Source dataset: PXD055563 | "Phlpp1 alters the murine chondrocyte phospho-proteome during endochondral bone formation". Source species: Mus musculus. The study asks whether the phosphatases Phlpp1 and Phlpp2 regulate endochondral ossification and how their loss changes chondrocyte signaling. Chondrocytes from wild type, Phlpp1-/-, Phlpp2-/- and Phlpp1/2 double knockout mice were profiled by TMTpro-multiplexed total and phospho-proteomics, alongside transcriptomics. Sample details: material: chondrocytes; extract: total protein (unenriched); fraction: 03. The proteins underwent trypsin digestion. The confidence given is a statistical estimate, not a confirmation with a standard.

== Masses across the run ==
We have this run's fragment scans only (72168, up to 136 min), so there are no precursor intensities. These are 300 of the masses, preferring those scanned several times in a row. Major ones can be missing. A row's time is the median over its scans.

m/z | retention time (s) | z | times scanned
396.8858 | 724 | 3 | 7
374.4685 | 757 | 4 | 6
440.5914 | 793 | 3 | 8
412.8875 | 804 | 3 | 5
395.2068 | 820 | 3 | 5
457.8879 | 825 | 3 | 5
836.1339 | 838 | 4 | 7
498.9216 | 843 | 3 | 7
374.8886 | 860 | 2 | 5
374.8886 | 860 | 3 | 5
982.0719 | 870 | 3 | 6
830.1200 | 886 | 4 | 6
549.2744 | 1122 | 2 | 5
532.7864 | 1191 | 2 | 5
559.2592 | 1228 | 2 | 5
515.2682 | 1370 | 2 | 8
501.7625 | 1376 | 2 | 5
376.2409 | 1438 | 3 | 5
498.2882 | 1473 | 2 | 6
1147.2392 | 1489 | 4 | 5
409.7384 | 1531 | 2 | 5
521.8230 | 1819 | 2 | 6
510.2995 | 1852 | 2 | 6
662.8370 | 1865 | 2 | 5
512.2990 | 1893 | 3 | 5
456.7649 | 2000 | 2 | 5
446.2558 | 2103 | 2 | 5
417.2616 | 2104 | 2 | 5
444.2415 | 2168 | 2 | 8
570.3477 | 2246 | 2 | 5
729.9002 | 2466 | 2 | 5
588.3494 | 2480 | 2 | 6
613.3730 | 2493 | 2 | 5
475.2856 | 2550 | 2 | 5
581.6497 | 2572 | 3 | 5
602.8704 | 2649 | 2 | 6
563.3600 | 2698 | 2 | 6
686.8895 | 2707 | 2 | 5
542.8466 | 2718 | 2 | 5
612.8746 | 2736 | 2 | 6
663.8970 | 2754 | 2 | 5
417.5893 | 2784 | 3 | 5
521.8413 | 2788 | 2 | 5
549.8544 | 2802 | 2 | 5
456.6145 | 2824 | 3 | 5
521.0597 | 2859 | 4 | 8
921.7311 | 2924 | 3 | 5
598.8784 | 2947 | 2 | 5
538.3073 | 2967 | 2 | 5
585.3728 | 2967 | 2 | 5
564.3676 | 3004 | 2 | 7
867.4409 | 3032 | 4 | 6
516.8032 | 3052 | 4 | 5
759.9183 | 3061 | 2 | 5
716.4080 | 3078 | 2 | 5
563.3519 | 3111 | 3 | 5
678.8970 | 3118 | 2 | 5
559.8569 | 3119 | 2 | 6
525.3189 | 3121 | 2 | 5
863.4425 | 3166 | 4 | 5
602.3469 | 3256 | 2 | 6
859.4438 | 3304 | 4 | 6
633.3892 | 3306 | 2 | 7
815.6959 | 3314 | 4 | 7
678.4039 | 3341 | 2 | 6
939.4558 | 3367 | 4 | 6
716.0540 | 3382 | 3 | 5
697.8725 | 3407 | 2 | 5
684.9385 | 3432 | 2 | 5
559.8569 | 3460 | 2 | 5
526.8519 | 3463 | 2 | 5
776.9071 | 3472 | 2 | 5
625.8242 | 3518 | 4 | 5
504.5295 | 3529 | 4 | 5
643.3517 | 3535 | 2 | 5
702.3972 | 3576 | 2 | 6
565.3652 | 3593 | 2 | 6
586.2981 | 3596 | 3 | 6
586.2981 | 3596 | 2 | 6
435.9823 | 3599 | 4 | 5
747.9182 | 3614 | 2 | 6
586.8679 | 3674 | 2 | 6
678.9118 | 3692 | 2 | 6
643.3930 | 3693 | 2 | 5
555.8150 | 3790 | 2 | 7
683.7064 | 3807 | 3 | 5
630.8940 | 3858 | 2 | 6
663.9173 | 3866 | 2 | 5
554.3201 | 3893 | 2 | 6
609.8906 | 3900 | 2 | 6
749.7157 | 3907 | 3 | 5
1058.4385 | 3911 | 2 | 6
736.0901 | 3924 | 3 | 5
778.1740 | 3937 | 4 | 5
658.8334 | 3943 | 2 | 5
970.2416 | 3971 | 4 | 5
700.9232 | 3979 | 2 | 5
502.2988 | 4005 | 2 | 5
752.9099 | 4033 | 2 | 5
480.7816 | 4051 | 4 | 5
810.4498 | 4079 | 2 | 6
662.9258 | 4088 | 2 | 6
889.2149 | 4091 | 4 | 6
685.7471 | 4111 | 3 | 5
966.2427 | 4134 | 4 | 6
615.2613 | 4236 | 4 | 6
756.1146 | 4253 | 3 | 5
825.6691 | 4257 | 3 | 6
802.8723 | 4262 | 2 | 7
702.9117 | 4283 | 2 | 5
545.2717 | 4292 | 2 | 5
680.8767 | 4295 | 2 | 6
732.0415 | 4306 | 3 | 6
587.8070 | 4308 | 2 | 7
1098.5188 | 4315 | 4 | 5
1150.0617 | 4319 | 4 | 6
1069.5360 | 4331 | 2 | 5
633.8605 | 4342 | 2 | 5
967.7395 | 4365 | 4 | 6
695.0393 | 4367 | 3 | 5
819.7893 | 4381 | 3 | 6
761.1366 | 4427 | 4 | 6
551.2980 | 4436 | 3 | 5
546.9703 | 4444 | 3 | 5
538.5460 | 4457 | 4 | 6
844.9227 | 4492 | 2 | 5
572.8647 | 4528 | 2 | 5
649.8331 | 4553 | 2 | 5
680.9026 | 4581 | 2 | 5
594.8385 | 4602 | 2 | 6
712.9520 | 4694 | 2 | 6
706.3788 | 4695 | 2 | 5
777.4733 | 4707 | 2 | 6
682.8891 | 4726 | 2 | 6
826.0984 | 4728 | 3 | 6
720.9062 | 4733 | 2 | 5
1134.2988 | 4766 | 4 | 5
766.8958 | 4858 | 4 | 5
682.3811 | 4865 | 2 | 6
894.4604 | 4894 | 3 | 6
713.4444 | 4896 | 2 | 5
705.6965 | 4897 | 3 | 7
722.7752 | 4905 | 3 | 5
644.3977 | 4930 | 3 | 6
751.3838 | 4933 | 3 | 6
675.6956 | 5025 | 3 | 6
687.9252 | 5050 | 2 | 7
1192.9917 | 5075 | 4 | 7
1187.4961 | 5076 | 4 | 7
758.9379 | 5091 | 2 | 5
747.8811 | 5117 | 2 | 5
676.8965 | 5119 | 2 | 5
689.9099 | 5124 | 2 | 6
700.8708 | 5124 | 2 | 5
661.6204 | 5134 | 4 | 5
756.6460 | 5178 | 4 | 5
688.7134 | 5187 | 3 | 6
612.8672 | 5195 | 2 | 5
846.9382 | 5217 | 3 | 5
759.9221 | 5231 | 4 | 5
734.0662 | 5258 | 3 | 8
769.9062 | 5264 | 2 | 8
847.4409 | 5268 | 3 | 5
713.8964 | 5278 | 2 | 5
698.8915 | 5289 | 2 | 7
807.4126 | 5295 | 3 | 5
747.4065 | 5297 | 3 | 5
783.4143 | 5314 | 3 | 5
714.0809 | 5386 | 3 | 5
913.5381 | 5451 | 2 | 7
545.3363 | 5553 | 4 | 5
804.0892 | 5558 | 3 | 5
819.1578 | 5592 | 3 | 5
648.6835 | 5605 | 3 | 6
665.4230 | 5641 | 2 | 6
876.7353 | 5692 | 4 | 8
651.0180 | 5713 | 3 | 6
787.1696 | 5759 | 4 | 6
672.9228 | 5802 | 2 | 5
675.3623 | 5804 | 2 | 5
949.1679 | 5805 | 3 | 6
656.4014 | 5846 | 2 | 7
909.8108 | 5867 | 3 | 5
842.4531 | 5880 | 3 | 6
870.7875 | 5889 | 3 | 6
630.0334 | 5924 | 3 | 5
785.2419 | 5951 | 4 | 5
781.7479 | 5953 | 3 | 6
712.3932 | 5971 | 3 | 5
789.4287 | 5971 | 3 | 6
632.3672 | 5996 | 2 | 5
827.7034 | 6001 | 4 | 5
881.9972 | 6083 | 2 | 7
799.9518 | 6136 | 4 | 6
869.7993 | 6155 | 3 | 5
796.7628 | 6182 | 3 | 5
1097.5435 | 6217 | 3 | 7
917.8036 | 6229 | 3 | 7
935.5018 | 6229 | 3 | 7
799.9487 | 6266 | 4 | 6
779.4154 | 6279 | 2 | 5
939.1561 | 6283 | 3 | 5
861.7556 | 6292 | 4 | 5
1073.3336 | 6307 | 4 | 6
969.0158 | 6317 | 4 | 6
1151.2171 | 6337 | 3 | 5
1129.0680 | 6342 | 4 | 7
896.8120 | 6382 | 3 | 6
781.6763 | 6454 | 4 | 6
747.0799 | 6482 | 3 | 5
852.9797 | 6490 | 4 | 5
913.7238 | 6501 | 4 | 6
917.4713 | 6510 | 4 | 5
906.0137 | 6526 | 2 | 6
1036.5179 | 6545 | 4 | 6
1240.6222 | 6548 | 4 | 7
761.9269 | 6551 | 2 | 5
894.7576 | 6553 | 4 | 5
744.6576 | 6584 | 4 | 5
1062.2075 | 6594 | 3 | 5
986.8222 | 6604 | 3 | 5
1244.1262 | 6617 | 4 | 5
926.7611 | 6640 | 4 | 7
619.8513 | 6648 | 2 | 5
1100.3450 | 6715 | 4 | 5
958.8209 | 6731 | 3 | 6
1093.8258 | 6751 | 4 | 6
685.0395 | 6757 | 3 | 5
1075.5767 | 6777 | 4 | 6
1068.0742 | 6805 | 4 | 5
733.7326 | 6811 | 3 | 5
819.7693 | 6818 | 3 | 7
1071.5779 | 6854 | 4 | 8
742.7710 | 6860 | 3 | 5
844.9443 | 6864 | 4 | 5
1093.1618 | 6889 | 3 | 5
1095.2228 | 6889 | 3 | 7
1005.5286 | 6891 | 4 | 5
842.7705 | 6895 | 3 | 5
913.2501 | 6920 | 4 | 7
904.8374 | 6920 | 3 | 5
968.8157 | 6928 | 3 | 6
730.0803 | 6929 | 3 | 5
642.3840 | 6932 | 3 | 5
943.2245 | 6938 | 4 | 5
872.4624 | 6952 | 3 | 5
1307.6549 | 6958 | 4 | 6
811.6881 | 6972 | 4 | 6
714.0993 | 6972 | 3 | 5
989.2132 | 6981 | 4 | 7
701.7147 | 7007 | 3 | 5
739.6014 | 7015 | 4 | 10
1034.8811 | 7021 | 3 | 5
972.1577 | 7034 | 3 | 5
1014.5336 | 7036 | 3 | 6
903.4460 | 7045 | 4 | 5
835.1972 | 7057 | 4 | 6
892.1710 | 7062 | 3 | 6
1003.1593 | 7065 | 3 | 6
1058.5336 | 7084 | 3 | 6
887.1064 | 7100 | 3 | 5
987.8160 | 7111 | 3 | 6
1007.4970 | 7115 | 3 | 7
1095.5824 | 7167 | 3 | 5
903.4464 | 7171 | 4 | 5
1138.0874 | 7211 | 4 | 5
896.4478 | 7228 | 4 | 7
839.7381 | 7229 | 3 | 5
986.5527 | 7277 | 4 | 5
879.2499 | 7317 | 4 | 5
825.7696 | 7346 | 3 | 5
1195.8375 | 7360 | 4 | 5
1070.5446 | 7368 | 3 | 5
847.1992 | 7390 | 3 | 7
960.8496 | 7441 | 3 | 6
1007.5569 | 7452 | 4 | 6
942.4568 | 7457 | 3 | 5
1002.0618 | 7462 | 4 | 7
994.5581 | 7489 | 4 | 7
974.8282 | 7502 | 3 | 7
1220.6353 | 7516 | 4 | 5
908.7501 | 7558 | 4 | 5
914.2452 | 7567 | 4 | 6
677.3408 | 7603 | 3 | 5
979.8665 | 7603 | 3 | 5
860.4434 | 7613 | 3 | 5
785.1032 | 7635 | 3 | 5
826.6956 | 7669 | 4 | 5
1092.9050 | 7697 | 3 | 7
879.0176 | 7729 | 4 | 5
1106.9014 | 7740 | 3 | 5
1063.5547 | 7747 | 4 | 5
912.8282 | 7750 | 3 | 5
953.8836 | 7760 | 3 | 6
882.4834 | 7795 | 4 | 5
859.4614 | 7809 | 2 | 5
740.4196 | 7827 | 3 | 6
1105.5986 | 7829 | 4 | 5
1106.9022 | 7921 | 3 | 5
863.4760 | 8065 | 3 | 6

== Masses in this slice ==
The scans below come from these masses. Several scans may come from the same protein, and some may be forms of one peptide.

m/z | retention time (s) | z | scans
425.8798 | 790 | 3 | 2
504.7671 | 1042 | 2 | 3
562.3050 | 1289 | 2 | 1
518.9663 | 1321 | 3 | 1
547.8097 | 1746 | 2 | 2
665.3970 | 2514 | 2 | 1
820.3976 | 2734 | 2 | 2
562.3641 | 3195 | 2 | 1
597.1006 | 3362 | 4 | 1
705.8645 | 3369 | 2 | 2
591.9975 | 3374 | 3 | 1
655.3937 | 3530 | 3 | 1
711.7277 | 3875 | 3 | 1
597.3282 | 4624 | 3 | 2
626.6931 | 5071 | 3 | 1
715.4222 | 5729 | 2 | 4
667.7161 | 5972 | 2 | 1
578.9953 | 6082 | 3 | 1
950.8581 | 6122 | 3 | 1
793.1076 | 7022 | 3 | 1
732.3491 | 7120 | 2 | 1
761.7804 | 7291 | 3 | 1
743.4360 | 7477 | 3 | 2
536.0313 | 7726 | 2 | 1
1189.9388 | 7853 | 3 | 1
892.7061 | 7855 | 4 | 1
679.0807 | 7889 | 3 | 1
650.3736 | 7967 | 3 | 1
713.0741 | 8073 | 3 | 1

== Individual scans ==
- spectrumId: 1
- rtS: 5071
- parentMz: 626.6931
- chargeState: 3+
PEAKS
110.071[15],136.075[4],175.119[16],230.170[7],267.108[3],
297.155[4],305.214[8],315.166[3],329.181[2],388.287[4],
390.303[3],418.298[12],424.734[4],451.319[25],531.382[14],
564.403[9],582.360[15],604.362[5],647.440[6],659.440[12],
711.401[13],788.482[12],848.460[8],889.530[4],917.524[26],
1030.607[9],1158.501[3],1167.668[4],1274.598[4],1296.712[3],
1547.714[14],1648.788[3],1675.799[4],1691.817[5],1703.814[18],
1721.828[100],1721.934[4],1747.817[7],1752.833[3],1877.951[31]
Putative peptide: [+304.2071]-LLQEEIHEMK[+304.2071] 99%
Fragment ions: 110.071: imm(H), 305.214: cleaved tag, 390.303: a1, 418.298: b1, 424.734: y4^2, 451.319: y1, 531.382: b2, 582.360: y2, 659.440: b3, 711.401: y3, 788.482: b4, 848.460: y4, 889.530: a5, 917.524: b5, 1030.607: b6, 1167.668: b7, 1296.712: b8

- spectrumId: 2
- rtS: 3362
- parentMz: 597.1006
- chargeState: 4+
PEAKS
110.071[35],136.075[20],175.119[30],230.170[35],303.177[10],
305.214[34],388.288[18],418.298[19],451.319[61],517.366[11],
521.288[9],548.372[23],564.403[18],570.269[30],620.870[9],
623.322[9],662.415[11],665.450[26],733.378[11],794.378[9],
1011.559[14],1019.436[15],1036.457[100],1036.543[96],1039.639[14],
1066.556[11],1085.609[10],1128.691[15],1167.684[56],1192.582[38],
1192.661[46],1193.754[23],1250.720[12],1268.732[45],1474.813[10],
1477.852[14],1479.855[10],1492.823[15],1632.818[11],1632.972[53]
Putative peptide: [+304.2071]-SEVK[+304.2071]DTHSEVTLK[+304.2071] 99%
Fragment ions: 110.071: imm(H), 305.214: cleaved tag, 451.319: y1, 521.288: b2, 564.403: y2, 665.450: y3, 1167.684: b5, 1250.720: b6-18, 1268.732: b6, 1474.813: b8-18, 1492.823: b8

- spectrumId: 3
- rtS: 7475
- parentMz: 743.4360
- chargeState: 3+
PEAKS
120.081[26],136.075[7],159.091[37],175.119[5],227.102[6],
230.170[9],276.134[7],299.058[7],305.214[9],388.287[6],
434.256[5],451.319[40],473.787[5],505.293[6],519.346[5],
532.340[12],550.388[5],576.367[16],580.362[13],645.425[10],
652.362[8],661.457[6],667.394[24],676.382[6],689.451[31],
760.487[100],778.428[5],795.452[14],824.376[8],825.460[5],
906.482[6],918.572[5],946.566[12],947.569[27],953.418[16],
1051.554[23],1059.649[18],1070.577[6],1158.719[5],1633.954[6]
Putative peptide: [+304.2071]-TLGLAWLVFQQSEK[+304.2071] 99%
Fragment ions: 120.081: imm(F), 159.091: imm(W), 276.134: int FQ, 305.214: cleaved tag, 451.319: y1, 519.346: b2, 576.367: b3, 580.362: y2, 661.457: a4, 667.394: y3, 689.451: b4, 760.487: b5, 778.428: y4-17, 795.452: y4, 906.482: y5-17, 918.572: a6, 946.566: b6, 1059.649: b7, 1070.577: y6, 1158.719: b8

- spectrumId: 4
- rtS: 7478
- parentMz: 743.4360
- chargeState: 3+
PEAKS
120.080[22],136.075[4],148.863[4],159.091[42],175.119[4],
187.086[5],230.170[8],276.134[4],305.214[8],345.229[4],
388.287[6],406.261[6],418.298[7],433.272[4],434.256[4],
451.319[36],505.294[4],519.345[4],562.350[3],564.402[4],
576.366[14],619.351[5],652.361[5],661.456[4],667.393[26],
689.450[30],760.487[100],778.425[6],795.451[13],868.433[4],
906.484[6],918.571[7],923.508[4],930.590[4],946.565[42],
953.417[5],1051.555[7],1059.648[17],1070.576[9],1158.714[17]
Same precursor as scan 3 and at about the same time. Recurring here: that scan's b5, b6, b7, b8, y1, y3, y4 and y6.
Putative peptide: [+304.2071]-TLGLAWLVFQQSEK[+304.2071] 99%
Fragment ions: 120.080: imm(F), 159.091: imm(W), 276.134: int FQ, 305.214: cleaved tag, 406.261: b1, 451.319: y1, 519.345: b2, 562.350: y2-18, 576.366: b3, 661.456: a4, 667.393: y3, 689.450: b4, 760.487: b5, 778.425: y4-17, 795.451: y4, 906.484: y5-17, 918.571: a6, 923.508: y5, 946.565: b6, 1059.648: b7, 1070.576: y6, 1158.714: b8

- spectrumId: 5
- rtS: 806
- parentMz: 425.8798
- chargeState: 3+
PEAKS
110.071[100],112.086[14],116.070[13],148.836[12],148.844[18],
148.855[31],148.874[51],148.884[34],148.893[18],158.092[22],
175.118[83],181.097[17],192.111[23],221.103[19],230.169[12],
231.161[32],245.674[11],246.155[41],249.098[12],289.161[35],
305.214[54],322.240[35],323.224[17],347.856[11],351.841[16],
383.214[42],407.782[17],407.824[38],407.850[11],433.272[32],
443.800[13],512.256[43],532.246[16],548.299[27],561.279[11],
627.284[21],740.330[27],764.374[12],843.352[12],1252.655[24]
Putative peptide: [+304.2071]-QN[+0.9840]TDEHAR 99%
Fragment ions: 110.071: imm(H), 112.086: imm(R-17), 158.092: y1-17, 175.118: y1, 192.111: y3^2, 246.155: y2, 305.214: cleaved tag, 383.214: y3, 433.272: b1, 512.256: y4, 548.299: b2, 627.284: y5, 764.374: b4, 843.352: y7

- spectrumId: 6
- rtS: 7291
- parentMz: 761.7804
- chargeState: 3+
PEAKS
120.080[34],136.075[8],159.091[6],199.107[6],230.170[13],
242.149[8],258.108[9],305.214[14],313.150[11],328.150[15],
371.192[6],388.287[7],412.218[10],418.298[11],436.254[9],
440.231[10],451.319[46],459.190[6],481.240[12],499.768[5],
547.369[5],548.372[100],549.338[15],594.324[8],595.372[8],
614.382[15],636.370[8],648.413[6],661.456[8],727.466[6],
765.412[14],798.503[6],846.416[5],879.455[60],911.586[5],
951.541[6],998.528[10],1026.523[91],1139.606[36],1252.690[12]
Putative peptide: [+304.2071]-MLSENFILLQEIPK[+304.2071] 99%
Fragment ions: 120.080: imm(F), 242.149: int LQ, 258.108: int QE, 305.214: cleaved tag, 371.192: int LQE, 436.254: b1, 451.319: y1, 548.372: y2, 549.338: b2, 636.370: b3, 661.456: y3, 765.412: b4, 879.455: b5, 998.528: a6, 1026.523: b6, 1139.606: b7, 1252.690: b8

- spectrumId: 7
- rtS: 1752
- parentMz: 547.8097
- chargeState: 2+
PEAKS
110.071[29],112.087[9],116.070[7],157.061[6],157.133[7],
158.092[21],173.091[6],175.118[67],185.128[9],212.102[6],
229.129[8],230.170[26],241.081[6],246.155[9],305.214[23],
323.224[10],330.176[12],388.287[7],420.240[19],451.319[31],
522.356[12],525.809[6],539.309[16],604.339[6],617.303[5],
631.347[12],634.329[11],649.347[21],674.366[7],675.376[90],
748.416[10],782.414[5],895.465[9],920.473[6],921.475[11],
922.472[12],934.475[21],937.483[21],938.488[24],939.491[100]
Putative peptide: [+304.2071]-DAGTVTAR 99%
Fragment ions: 112.087: imm(R-17), 158.092: y1-17, 175.118: y1, 229.129: y2-17, 246.155: y2, 305.214: cleaved tag, 330.176: y3-17, 420.240: b1, 604.339: y6, 649.347: b4, 675.376: y7, 748.416: b5

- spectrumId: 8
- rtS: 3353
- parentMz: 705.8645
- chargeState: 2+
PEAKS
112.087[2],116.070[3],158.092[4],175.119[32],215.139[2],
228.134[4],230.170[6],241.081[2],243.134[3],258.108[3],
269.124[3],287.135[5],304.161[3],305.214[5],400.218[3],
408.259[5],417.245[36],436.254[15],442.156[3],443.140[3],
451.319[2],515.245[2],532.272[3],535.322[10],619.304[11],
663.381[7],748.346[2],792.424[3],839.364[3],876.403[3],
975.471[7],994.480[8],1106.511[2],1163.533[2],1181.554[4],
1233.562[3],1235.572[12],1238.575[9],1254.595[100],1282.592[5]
Putative peptide: [+304.2071]-MVQESDLER 99%
Fragment ions: 112.087: imm(R-17), 158.092: y1-17, 175.119: y1, 215.139: int LE-28, 228.134: int VQ, 243.134: int LE, 258.108: int QE, 287.135: y2-17, 304.161: y2, 305.214: cleaved tag, 400.218: y3-17, 408.259: a1, 417.245: y3, 436.254: b1, 515.245: y4-17, 532.272: y4, 535.322: b2, 619.304: y5, 663.381: b3, 748.346: y6, 792.424: b4, 876.403: y7, 975.471: y8, 994.480: b6

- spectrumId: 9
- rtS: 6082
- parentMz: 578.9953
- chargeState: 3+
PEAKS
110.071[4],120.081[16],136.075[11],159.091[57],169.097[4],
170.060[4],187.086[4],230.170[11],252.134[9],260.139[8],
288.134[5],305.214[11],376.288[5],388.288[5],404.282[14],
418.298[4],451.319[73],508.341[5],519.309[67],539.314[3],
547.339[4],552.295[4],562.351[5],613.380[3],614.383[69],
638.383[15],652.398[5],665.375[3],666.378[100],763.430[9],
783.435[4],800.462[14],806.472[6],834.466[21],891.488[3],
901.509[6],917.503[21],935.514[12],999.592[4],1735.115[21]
Putative peptide: [+304.2071]-VDFPATWYK[+304.2071] 99%
Fragment ions: 120.081: imm(F), 136.075: imm(Y), 159.091: imm(W), 169.097: int PA, 260.139: int TW-28, 288.134: int TW, 305.214: cleaved tag, 376.288: a1, 404.282: b1, 451.319: y1, 519.309: b2, 614.383: y2, 638.383: a3, 666.378: b3, 763.430: b4, 783.435: y3-17, 800.462: y3, 806.472: a5, 834.466: b5, 901.509: y4, 917.503: b6-18, 935.514: b6

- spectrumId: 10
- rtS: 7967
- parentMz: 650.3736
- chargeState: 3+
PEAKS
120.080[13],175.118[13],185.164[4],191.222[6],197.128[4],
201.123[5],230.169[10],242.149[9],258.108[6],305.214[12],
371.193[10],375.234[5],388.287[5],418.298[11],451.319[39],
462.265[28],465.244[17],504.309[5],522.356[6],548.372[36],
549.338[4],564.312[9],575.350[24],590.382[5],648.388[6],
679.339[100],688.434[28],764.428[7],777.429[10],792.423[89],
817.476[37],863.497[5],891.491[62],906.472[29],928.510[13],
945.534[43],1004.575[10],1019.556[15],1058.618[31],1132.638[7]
Putative peptide: [+304.2071]-C[+57.0215]VDLVIQELISTVR 99%
Fragment ions: 175.118: y1, 201.123: int IS, 242.149: int IQ, 258.108: int QE, 305.214: cleaved tag, 371.193: int IQE, 375.234: y3, 462.265: y4, 465.244: b1, 564.312: b2, 575.350: y5, 679.339: b3, 688.434: y6, 764.428: a4, 792.423: b4, 817.476: y7, 863.497: a5, 891.491: b5, 928.510: y8-17, 945.534: y8, 1004.575: b6, 1058.618: y9, 1132.638: b7

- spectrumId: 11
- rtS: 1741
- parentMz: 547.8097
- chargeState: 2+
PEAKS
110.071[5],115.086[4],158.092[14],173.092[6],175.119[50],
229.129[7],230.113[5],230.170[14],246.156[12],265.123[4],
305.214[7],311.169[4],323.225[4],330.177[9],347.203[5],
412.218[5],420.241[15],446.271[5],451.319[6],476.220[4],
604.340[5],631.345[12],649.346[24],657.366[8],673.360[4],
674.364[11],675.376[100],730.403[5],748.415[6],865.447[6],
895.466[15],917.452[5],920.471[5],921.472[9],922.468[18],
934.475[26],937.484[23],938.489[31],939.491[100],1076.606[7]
Same precursor as scan 7 and at about the same time. Shared peaks include that scan's b1, b4, b5, y1, y2, y6 and y7.
Putative peptide: [+304.2071]-DAGTVTAR 99%
Fragment ions: 158.092: y1-17, 173.092: int TA, 175.119: y1, 229.129: y2-17, 230.113: int AGT, 246.156: y2, 305.214: cleaved tag, 330.177: y3-17, 347.203: y3, 420.241: b1, 446.271: y4, 604.340: y6, 649.346: b4, 657.366: y7-18, 675.376: y7, 730.403: b5-18, 748.415: b5

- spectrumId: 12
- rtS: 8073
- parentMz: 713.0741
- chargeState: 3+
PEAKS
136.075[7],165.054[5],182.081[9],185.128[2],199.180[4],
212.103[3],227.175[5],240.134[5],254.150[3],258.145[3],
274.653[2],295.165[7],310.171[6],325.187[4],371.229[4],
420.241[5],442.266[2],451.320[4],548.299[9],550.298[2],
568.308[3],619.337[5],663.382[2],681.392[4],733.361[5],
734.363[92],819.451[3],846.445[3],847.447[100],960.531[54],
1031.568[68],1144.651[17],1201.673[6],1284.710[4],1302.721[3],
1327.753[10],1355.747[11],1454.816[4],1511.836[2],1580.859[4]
Putative peptide: [+304.2071]-DQADLLALGTAVGSILLY 99%
Fragment ions: 136.075: imm(Y), 182.081: y1, 185.128: int LA, 199.180: int LL-28, 227.175: int LL, 240.134: int GSI-18, 258.145: int GSI, 295.165: y2, 371.229: int GSIL, 420.241: b1, 548.299: b2, 619.337: b3, 734.363: b4, 819.451: a5, 847.447: b5, 960.531: b6, 1031.568: b7, 1144.651: b8, 1201.673: b9, 1284.710: b10-18, 1302.721: b10, 1355.747: b11-18, 1454.816: b12-18, 1511.836: b13-18

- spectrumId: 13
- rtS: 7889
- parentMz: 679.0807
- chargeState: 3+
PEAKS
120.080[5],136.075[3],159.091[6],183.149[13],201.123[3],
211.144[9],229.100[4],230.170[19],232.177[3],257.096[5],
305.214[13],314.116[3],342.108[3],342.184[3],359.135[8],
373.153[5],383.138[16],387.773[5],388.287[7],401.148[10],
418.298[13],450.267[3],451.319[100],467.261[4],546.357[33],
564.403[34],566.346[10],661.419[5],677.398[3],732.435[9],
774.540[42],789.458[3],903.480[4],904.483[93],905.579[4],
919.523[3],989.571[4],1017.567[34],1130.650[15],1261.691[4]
Putative peptide: [+304.2071]-LQWGDILMPLLK[+304.2071] 99%
Fragment ions: 159.091: imm(W), 183.149: int PL-28, 211.144: int PL, 229.100: int MP, 305.214: cleaved tag, 342.184: int LMP, 359.135: int WGD, 387.773: y4^2, 418.298: b1, 451.319: y1, 546.357: b2, 564.403: y2, 732.435: b3, 774.540: y4, 789.458: b4, 904.483: b5, 905.579: y5, 989.571: a6, 1017.567: b6, 1130.650: b7, 1261.691: b8

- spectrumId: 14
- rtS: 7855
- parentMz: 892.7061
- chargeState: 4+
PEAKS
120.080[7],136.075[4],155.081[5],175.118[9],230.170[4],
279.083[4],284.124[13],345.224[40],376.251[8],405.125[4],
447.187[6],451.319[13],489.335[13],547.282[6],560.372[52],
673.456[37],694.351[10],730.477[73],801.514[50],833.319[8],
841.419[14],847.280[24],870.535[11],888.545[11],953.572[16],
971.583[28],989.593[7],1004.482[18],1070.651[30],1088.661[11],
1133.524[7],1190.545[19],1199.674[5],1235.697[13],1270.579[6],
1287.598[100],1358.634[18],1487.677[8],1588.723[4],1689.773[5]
Putative peptide: [+304.2071]-ALALGASTVM[+15.9949]MGSLLAATTEAPGEYFFSDGIR 95%
Fragment ions: 120.080: imm(F), 136.075: imm(Y), 155.081: int PG, 175.118: y1, 279.083: int M[+15.9949]M, 284.124: int PGE, 345.224: y3, 376.251: b1, 447.187: int PGEY, 489.335: b2, 547.282: y5, 560.372: b3, 673.456: b4, 694.351: y6, 730.477: b5, 801.514: b6, 841.419: y7, 870.535: b7-18, 888.545: b7, 971.583: b8-18, 989.593: b8, 1004.482: y8, 1070.651: b9-18, 1088.661: b9, 1133.524: y9, 1190.545: y10, 1235.697: b10, 1270.579: y11-17, 1287.598: y11, 1358.634: y12, 1487.677: y13, 1588.723: y14, 1689.773: y15

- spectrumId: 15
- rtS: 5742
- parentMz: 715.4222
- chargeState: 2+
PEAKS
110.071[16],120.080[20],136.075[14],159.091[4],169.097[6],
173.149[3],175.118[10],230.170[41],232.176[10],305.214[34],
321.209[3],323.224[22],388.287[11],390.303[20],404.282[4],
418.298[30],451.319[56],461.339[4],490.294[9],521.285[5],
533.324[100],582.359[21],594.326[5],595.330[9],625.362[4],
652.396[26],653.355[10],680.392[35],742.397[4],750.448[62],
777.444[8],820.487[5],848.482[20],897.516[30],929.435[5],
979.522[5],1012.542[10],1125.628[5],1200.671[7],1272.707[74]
Putative peptide: [+304.2071]-LDFPAMK[+304.2071] 99%
Fragment ions: 120.080: imm(F), 169.097: int PA, 305.214: cleaved tag, 390.303: a1, 418.298: b1, 451.319: y1, 533.324: b2, 582.359: y2, 652.396: a3, 680.392: b3, 750.448: y4, 777.444: b4, 820.487: a5, 848.482: b5, 897.516: y5, 979.522: b6, 1012.542: y6

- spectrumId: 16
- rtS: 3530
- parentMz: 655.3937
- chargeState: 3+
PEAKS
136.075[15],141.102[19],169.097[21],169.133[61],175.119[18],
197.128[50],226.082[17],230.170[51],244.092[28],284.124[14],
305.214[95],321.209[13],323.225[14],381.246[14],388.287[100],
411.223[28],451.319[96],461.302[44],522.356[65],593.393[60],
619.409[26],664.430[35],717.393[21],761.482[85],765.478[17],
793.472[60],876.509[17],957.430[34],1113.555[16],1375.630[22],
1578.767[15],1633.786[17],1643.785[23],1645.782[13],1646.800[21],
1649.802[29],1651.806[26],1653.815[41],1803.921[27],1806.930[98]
Putative peptide: SSSVK[+304.2071]PVVDPAAAK[+304.2071] 99%
Fragment ions: 244.092: b3-18, 284.124: int DPA, 305.214: cleaved tag, 381.246: y5^2, 411.223: int PVVD, 451.319: y1, 522.356: y2, 593.393: y3, 619.409: int SVK[+304.2071], 664.430: y4, 761.482: y5, 765.478: a5, 793.472: b5, 876.509: y6

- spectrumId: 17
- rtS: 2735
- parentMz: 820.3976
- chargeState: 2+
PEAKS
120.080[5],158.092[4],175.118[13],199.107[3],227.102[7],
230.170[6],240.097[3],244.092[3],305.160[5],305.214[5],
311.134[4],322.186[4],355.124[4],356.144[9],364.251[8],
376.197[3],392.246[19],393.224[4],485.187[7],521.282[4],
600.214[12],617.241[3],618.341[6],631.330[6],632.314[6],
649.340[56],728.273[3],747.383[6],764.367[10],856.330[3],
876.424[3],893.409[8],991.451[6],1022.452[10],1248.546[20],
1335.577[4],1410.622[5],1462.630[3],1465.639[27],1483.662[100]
Putative peptide: [+304.2071]-SPEEEDQQAFR 99%
Fragment ions: 120.080: imm(F), 158.092: y1-17, 175.118: y1, 199.107: int PE-28, 227.102: int PE, 244.092: int DQ, 305.160: y2-17, 305.214: cleaved tag, 322.186: y2, 356.144: int PEE, 364.251: a1, 376.197: y3-17, 392.246: b1, 393.224: y3, 485.187: int PEEE, 521.282: y4, 600.214: int PEEED, 618.341: b3, 632.314: y5-17, 649.340: y5, 728.273: int PEEEDQ, 747.383: b4, 764.367: y6, 876.424: b5, 893.409: y7, 991.451: b6, 1022.452: y8, 1248.546: y10

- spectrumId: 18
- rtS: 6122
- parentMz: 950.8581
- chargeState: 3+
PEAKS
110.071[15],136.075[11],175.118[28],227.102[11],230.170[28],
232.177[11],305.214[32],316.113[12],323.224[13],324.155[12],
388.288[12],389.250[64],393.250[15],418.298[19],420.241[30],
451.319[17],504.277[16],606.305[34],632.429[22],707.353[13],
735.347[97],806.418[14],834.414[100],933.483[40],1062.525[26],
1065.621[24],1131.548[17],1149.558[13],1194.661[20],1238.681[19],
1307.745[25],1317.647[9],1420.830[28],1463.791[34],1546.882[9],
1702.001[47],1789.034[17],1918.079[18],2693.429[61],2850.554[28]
Putative peptide: [+304.2071]-DGEEVVESPALLLEK[+304.2071]EDTIR 99%
Fragment ions: 175.118: y1, 305.214: cleaved tag, 316.113: int GEE, 389.250: y3, 420.241: b1, 504.277: y4, 606.305: b3, 707.353: a4, 735.347: b4, 806.418: a5, 834.414: b5, 933.483: b6, 1062.525: b7, 1065.621: y6, 1131.548: b8-18, 1149.558: b8, 1194.661: y7, 1307.745: y8, 1317.647: b10, 1420.830: y9, 1702.001: y12, 1789.034: y13, 1918.079: y14, 2850.554: precursor

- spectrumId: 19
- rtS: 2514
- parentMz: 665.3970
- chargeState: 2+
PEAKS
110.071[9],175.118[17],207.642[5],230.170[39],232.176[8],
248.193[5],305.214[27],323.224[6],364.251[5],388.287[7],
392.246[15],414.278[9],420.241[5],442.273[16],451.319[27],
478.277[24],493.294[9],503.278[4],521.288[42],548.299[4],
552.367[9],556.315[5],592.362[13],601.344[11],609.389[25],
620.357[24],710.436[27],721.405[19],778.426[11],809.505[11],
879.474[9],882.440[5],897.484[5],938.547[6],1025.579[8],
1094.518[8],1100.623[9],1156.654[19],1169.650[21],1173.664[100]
Putative peptide: [+304.2071]-SEVTGTK[+304.2071] 99%
Fragment ions: 305.214: cleaved tag, 364.251: a1, 392.246: b1, 451.319: y1, 493.294: a2, 503.278: b2-18, 521.288: b2, 552.367: y2, 592.362: a3, 609.389: y3, 620.357: b3, 710.436: y4, 721.405: b4, 778.426: b5, 809.505: y5, 879.474: b6, 938.547: y6

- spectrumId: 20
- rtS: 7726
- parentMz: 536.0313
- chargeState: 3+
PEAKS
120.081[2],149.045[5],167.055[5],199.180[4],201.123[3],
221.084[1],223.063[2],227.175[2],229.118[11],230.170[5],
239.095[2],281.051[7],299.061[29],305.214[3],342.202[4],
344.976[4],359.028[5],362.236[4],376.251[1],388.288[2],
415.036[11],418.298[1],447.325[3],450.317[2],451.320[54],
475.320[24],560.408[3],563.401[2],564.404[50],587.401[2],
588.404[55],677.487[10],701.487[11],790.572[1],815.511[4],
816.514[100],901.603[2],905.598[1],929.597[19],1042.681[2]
Putative peptide: [+304.2071]-GLLIDLLIK[+304.2071] 99%
Fragment ions: 199.180: int LL-28, 201.123: int ID-28, 227.175: int LL, 229.118: int ID, 305.214: cleaved tag, 342.202: int LID, 362.236: b1, 447.325: a2, 451.320: y1, 475.320: b2, 560.408: a3, 564.404: y2, 588.404: b3, 677.487: y3, 701.487: b4, 790.572: y4, 816.514: b5, 901.603: a6, 905.598: y5, 929.597: b6, 1042.681: b7

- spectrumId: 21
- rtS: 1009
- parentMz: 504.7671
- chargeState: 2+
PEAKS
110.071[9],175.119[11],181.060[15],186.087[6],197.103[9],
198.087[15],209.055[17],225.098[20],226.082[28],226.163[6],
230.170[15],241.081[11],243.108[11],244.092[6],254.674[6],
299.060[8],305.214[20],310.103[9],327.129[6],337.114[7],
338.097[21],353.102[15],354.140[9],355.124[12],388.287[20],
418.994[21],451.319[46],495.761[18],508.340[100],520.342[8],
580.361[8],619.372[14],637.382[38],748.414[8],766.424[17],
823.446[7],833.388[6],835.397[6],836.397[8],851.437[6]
Putative peptide: GQGGEEK[+304.2071] 70% / GQGEGEK[+304.2071] 25%
Fragment ions for the leading candidate: 186.087: b2, 225.098: b3-18, 226.082: b3-17, 243.108: b3, 244.092: int GGE, 305.214: cleaved tag, 451.319: y1, 495.761: precursor-18^2, 580.361: y2, 748.414: y4-18, 766.424: y4, 823.446: y5

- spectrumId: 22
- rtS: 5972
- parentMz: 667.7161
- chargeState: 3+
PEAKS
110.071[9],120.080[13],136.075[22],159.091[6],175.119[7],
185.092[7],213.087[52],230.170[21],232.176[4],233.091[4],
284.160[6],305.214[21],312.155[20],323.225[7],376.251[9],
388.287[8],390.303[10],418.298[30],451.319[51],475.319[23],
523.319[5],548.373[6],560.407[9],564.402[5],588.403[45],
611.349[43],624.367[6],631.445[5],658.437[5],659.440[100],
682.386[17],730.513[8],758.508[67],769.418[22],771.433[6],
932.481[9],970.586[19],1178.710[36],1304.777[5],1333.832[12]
Putative peptide: [+304.2071]-IGIAVPDVYSAC[+57.0215]K[+304.2071] 99%
Fragment ions: 136.075: imm(Y), 185.092: int PD-28, 213.087: int PD, 305.214: cleaved tag, 312.155: int VPD, 390.303: a1, 418.298: b1, 451.319: y1, 475.319: b2, 560.407: a3, 588.403: b3, 611.349: y2, 631.445: a4, 659.440: b4, 682.386: y3, 730.513: a5, 758.508: b5, 769.418: y4, 932.481: y5, 970.586: b7

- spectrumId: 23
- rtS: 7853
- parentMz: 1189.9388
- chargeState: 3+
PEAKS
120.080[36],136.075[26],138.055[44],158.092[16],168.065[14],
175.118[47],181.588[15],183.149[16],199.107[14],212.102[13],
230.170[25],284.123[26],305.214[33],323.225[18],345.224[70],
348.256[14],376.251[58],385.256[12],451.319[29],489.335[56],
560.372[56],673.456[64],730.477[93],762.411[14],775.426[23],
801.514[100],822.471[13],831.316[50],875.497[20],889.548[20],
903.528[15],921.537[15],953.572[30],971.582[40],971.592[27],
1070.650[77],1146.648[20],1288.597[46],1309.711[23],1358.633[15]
Putative peptide: [+304.2071]-ALALGASTVM[+15.9949]MGSLLAATTEAPGEYFFSDGIR 45% / [+304.2071]-ALALGASTVMM[+15.9949]GSLLAATTEAPGEYFFSDGIR 45%
Fragment ions for the leading candidate: 120.080: imm(F), 136.075: imm(Y), 158.092: y1-17, 175.118: y1, 284.123: int PGE, 305.214: cleaved tag, 345.224: y3, 348.256: a1, 376.251: b1, 489.335: b2, 560.372: b3, 673.456: b4, 730.477: b5, 801.514: b6, 971.582: b8-18, 1070.650: b9-18, 1358.633: y12

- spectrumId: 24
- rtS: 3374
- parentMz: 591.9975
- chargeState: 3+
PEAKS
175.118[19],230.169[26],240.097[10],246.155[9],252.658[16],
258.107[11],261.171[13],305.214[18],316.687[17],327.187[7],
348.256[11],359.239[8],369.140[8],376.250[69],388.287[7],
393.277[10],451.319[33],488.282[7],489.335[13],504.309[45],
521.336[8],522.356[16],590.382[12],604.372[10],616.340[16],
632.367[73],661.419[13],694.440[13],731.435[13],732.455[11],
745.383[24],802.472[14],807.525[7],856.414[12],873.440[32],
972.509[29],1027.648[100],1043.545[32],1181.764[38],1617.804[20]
Putative peptide: [+304.2071]-AQQVAVQEQEIAR 99%
Fragment ions: 175.118: y1, 240.097: int QE-18, 246.155: y2, 258.107: int QE, 305.214: cleaved tag, 348.256: a1, 359.239: y3, 376.250: b1, 488.282: y4, 504.309: b2, 604.372: a3, 616.340: y5, 632.367: b3, 731.435: b4, 745.383: y6, 802.472: b5, 856.414: y7-17, 873.440: y7, 972.509: y8, 1043.545: y9

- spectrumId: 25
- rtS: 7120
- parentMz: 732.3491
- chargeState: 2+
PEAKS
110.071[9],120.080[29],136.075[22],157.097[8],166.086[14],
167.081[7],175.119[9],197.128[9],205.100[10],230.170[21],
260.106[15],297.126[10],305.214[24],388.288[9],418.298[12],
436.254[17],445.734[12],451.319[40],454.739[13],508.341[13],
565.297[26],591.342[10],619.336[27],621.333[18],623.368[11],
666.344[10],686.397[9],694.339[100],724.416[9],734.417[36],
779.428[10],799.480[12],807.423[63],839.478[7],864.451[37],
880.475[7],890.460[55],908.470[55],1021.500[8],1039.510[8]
Putative peptide: [+304.2071]-MEELTMQMF 99%
Fragment ions: 120.080: imm(F), 166.086: y1, 260.106: int MQ, 297.126: y2, 305.214: cleaved tag, 436.254: b1, 565.297: b2, 666.344: a3, 694.339: b3, 779.428: a4, 807.423: b4, 880.475: a5, 890.460: b5-18, 908.470: b5, 1021.500: b6-18, 1039.510: b6

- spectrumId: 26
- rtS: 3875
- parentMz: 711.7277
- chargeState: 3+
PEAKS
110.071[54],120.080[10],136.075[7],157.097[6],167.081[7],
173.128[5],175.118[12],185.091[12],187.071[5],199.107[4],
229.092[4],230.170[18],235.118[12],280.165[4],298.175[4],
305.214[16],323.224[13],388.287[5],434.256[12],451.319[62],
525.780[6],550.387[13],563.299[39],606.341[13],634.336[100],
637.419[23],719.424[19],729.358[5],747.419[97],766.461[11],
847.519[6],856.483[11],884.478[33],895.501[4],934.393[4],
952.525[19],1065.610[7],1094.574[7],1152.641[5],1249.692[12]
Putative peptide: [+304.2071]-EEAIHPSLGEESVK[+304.2071] 99%
Fragment ions: 110.071: imm(H), 157.097: int PS-28, 167.081: int PS-18, 185.091: int PS, 187.071: int GE, 235.118: int HP, 280.165: int PSL-18, 298.175: int PSL, 305.214: cleaved tag, 434.256: b1, 451.319: y1, 525.780: b7-18^2, 550.387: y2, 563.299: b2, 606.341: a3, 634.336: b3, 637.419: y3, 719.424: a4, 747.419: b4, 766.461: y4, 856.483: a5, 884.478: b5, 895.501: y5, 952.525: y6, 1065.610: y7, 1152.641: y8, 1249.692: y9

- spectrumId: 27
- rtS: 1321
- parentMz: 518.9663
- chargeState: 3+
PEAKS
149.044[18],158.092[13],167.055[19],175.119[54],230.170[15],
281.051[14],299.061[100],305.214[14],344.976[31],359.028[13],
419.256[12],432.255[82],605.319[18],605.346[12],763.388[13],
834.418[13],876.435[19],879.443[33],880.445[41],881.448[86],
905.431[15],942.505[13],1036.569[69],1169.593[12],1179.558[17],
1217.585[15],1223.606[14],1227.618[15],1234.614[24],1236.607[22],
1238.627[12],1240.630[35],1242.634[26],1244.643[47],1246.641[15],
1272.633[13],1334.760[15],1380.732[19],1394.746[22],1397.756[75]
Putative peptide: [+304.2071]-NQSAENK[+304.2071]R 90%
Fragment ions: 158.092: y1-17, 175.119: y1, 305.214: cleaved tag, 419.256: b1, 834.418: b5

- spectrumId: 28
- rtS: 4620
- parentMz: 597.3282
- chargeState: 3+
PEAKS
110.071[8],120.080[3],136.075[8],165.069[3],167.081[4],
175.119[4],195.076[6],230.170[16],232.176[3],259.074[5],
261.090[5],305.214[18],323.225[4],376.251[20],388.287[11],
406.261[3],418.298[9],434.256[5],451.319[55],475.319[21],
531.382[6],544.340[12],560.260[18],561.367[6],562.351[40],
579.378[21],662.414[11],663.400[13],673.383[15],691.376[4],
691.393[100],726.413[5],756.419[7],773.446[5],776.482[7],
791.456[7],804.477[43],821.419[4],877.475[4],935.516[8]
Putative peptide: [+304.2071]-AVSEIMEM[+15.9949]QK[+304.2071] 99%
Fragment ions: 261.090: int ME, 305.214: cleaved tag, 376.251: b1, 451.319: y1, 475.319: b2, 544.340: b3-18, 561.367: y2-18, 562.351: b3, 579.378: y2, 662.414: y3-64, 663.400: a4, 673.383: b4-18, 691.393: b4, 726.413: y3, 776.482: a5, 791.456: y4-64, 804.477: b5, 935.516: b6

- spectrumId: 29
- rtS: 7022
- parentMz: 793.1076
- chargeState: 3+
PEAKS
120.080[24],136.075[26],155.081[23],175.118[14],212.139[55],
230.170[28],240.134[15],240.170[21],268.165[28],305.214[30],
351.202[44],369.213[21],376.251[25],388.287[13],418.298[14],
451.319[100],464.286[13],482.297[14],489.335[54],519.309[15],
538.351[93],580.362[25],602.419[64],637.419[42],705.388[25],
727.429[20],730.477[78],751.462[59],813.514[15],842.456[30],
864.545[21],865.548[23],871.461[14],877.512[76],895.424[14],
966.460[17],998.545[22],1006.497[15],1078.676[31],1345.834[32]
Putative peptide: [+304.2071]-ALLQM[+15.9949]VQQFGVDFEK[+304.2071] 99%
Fragment ions: 120.080: imm(F), 305.214: cleaved tag, 376.251: b1, 451.319: y1, 489.335: b2, 580.362: y2, 602.419: b3, 727.429: y3, 730.477: b4, 813.514: b5-64, 842.456: y4, 877.512: b5, 998.545: y6

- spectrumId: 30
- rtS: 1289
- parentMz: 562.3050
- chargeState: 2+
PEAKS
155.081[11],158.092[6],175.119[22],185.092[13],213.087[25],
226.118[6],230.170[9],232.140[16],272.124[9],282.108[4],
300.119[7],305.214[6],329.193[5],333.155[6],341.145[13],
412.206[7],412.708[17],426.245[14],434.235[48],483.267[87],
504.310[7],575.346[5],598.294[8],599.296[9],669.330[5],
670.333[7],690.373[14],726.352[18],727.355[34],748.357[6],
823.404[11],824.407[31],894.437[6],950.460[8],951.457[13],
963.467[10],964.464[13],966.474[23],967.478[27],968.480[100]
Putative peptide: [+304.2071]-AGAADTSAR 99%
Fragment ions: 158.092: y1-17, 175.119: y1, 305.214: cleaved tag, 434.235: y4, 504.310: b3, 575.346: b4, 690.373: b5, 748.357: y8

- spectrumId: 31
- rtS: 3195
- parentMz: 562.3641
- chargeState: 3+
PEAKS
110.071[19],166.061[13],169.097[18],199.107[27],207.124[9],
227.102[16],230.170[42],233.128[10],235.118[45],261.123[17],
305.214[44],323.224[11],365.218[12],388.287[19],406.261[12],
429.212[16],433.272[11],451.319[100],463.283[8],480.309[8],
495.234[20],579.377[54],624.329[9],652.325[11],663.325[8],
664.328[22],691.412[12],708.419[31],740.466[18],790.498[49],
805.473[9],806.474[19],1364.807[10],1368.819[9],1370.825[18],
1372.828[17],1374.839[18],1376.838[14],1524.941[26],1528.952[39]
Putative peptide: [+304.2071]-TGK[+304.2071]PLEK[+304.2071] 95%
Fragment ions: 305.214: cleaved tag, 406.261: b1, 451.319: y1, 463.283: b2, 790.498: y4

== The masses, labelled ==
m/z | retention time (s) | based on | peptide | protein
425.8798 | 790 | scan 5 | [+304.2071]-QN[+0.9840]TDEHAR | Stt3b
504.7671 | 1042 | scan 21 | GQGGEEK[+304.2071] (uncertain) | Nes, if the peptide is right
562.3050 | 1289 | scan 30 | [+304.2071]-AGAADTSAR | Obsl1
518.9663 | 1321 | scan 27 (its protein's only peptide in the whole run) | [+304.2071]-NQSAENK[+304.2071]R | Abhd16a (rests on one peptide)
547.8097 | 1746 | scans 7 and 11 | [+304.2071]-DAGTVTAR | Obsl1
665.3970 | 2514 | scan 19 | [+304.2071]-SEVTGTK[+304.2071] | Wdr43
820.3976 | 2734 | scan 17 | [+304.2071]-SPEEEDQQAFR | Nes
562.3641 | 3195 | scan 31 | [+304.2071]-TGK[+304.2071]PLEK[+304.2071] | Nes (or a close relative)
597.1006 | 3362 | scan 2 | [+304.2071]-SEVK[+304.2071]DTHSEVTLK[+304.2071] | Ikbip
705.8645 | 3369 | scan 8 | [+304.2071]-MVQESDLER | Alg2
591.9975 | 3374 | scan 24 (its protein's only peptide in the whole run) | [+304.2071]-AQQVAVQEQEIAR | Flot1 (rests on one peptide)
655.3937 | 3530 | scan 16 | SSSVK[+304.2071]PVVDPAAAK[+304.2071] | Ciapin1
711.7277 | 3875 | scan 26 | [+304.2071]-EEAIHPSLGEESVK[+304.2071] | Nes
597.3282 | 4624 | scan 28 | [+304.2071]-AVSEIMEM[+15.9949]QK[+304.2071] | Ikbip
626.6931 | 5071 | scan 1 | [+304.2071]-LLQEEIHEMK[+304.2071] | Ikbip
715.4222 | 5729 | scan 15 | [+304.2071]-LDFPAMK[+304.2071] | Glo1
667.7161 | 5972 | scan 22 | [+304.2071]-IGIAVPDVYSAC[+57.0215]K[+304.2071] | Glo1
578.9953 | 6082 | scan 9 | [+304.2071]-VDFPATWYK[+304.2071] | Obsl1
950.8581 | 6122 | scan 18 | [+304.2071]-DGEEVVESPALLLEK[+304.2071]EDTIR | Obsl1
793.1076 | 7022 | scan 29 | [+304.2071]-ALLQM[+15.9949]VQQFGVDFEK[+304.2071] | Dnm2
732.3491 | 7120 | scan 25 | [+304.2071]-MEELTMQMF | Ikbip
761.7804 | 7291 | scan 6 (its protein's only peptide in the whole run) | [+304.2071]-MLSENFILLQEIPK[+304.2071] | Polr3c (rests on one peptide)
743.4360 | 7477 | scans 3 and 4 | [+304.2071]-TLGLAWLVFQQSEK[+304.2071] | Ikbip
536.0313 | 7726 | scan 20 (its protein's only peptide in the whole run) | [+304.2071]-GLLIDLLIK[+304.2071] | Chm (rests on one peptide)
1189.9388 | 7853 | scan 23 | [+304.2071]-ALALGASTVM[+15.9949]MGSLLAATTEAPGEYFFSDGIR (site uncertain) | Impdh2
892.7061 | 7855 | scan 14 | [+304.2071]-ALALGASTVM[+15.9949]MGSLLAATTEAPGEYFFSDGIR | Impdh2
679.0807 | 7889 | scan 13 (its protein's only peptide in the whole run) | [+304.2071]-LQWGDILMPLLK[+304.2071] | Gxylt1 (rests on one peptide)
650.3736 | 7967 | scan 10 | [+304.2071]-C[+57.0215]VDLVIQELISTVR | Dnm2
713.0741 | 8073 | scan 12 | [+304.2071]-DQADLLALGTAVGSILLY | Wdr43

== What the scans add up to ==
- Scans 2, 3, 4, 25 and 28: 4 peptides of Inhibitor of nuclear factor kappa-B kinase-interacting protein (Ikbip, Q9DBZ1). These scans cover residues 52-65, 172-184, 294-302 and 311-320 of its 373 residues.
- Scans 7, 9, 11, 18 and 30: 4 peptides of Obscurin-like protein 1 (Obsl1, D3YYU8). These scans cover residues 743-751, 934-953 and 1333-1349 of its 1804 residues.
- Scans 10 and 29: 2 peptides of Dynamin-2 (Dnm2, P39054). These scans cover residues 328-342 and 427-440 of its 870 residues.
- Scans 12 and 19: 2 peptides of WD repeat-containing protein 43 (Wdr43, Q6ZQL4). These scans cover residues 85-109 of its 677 residues.
- Scans 15 and 22: 2 peptides of Lactoylglutathione lyase (Glo1, Q9CPU0). These scans cover residues 61-67 and 128-140 of its 184 residues.
- Scans 17, 26 and 31: 3 peptides of Nestin (Nes, Q6P5H2). These scans cover residues 731-741, 827-833 and 1374-1387 of its 1864 residues. 1 of the peptides could also come from a close relative. Scan 21 may belong here too.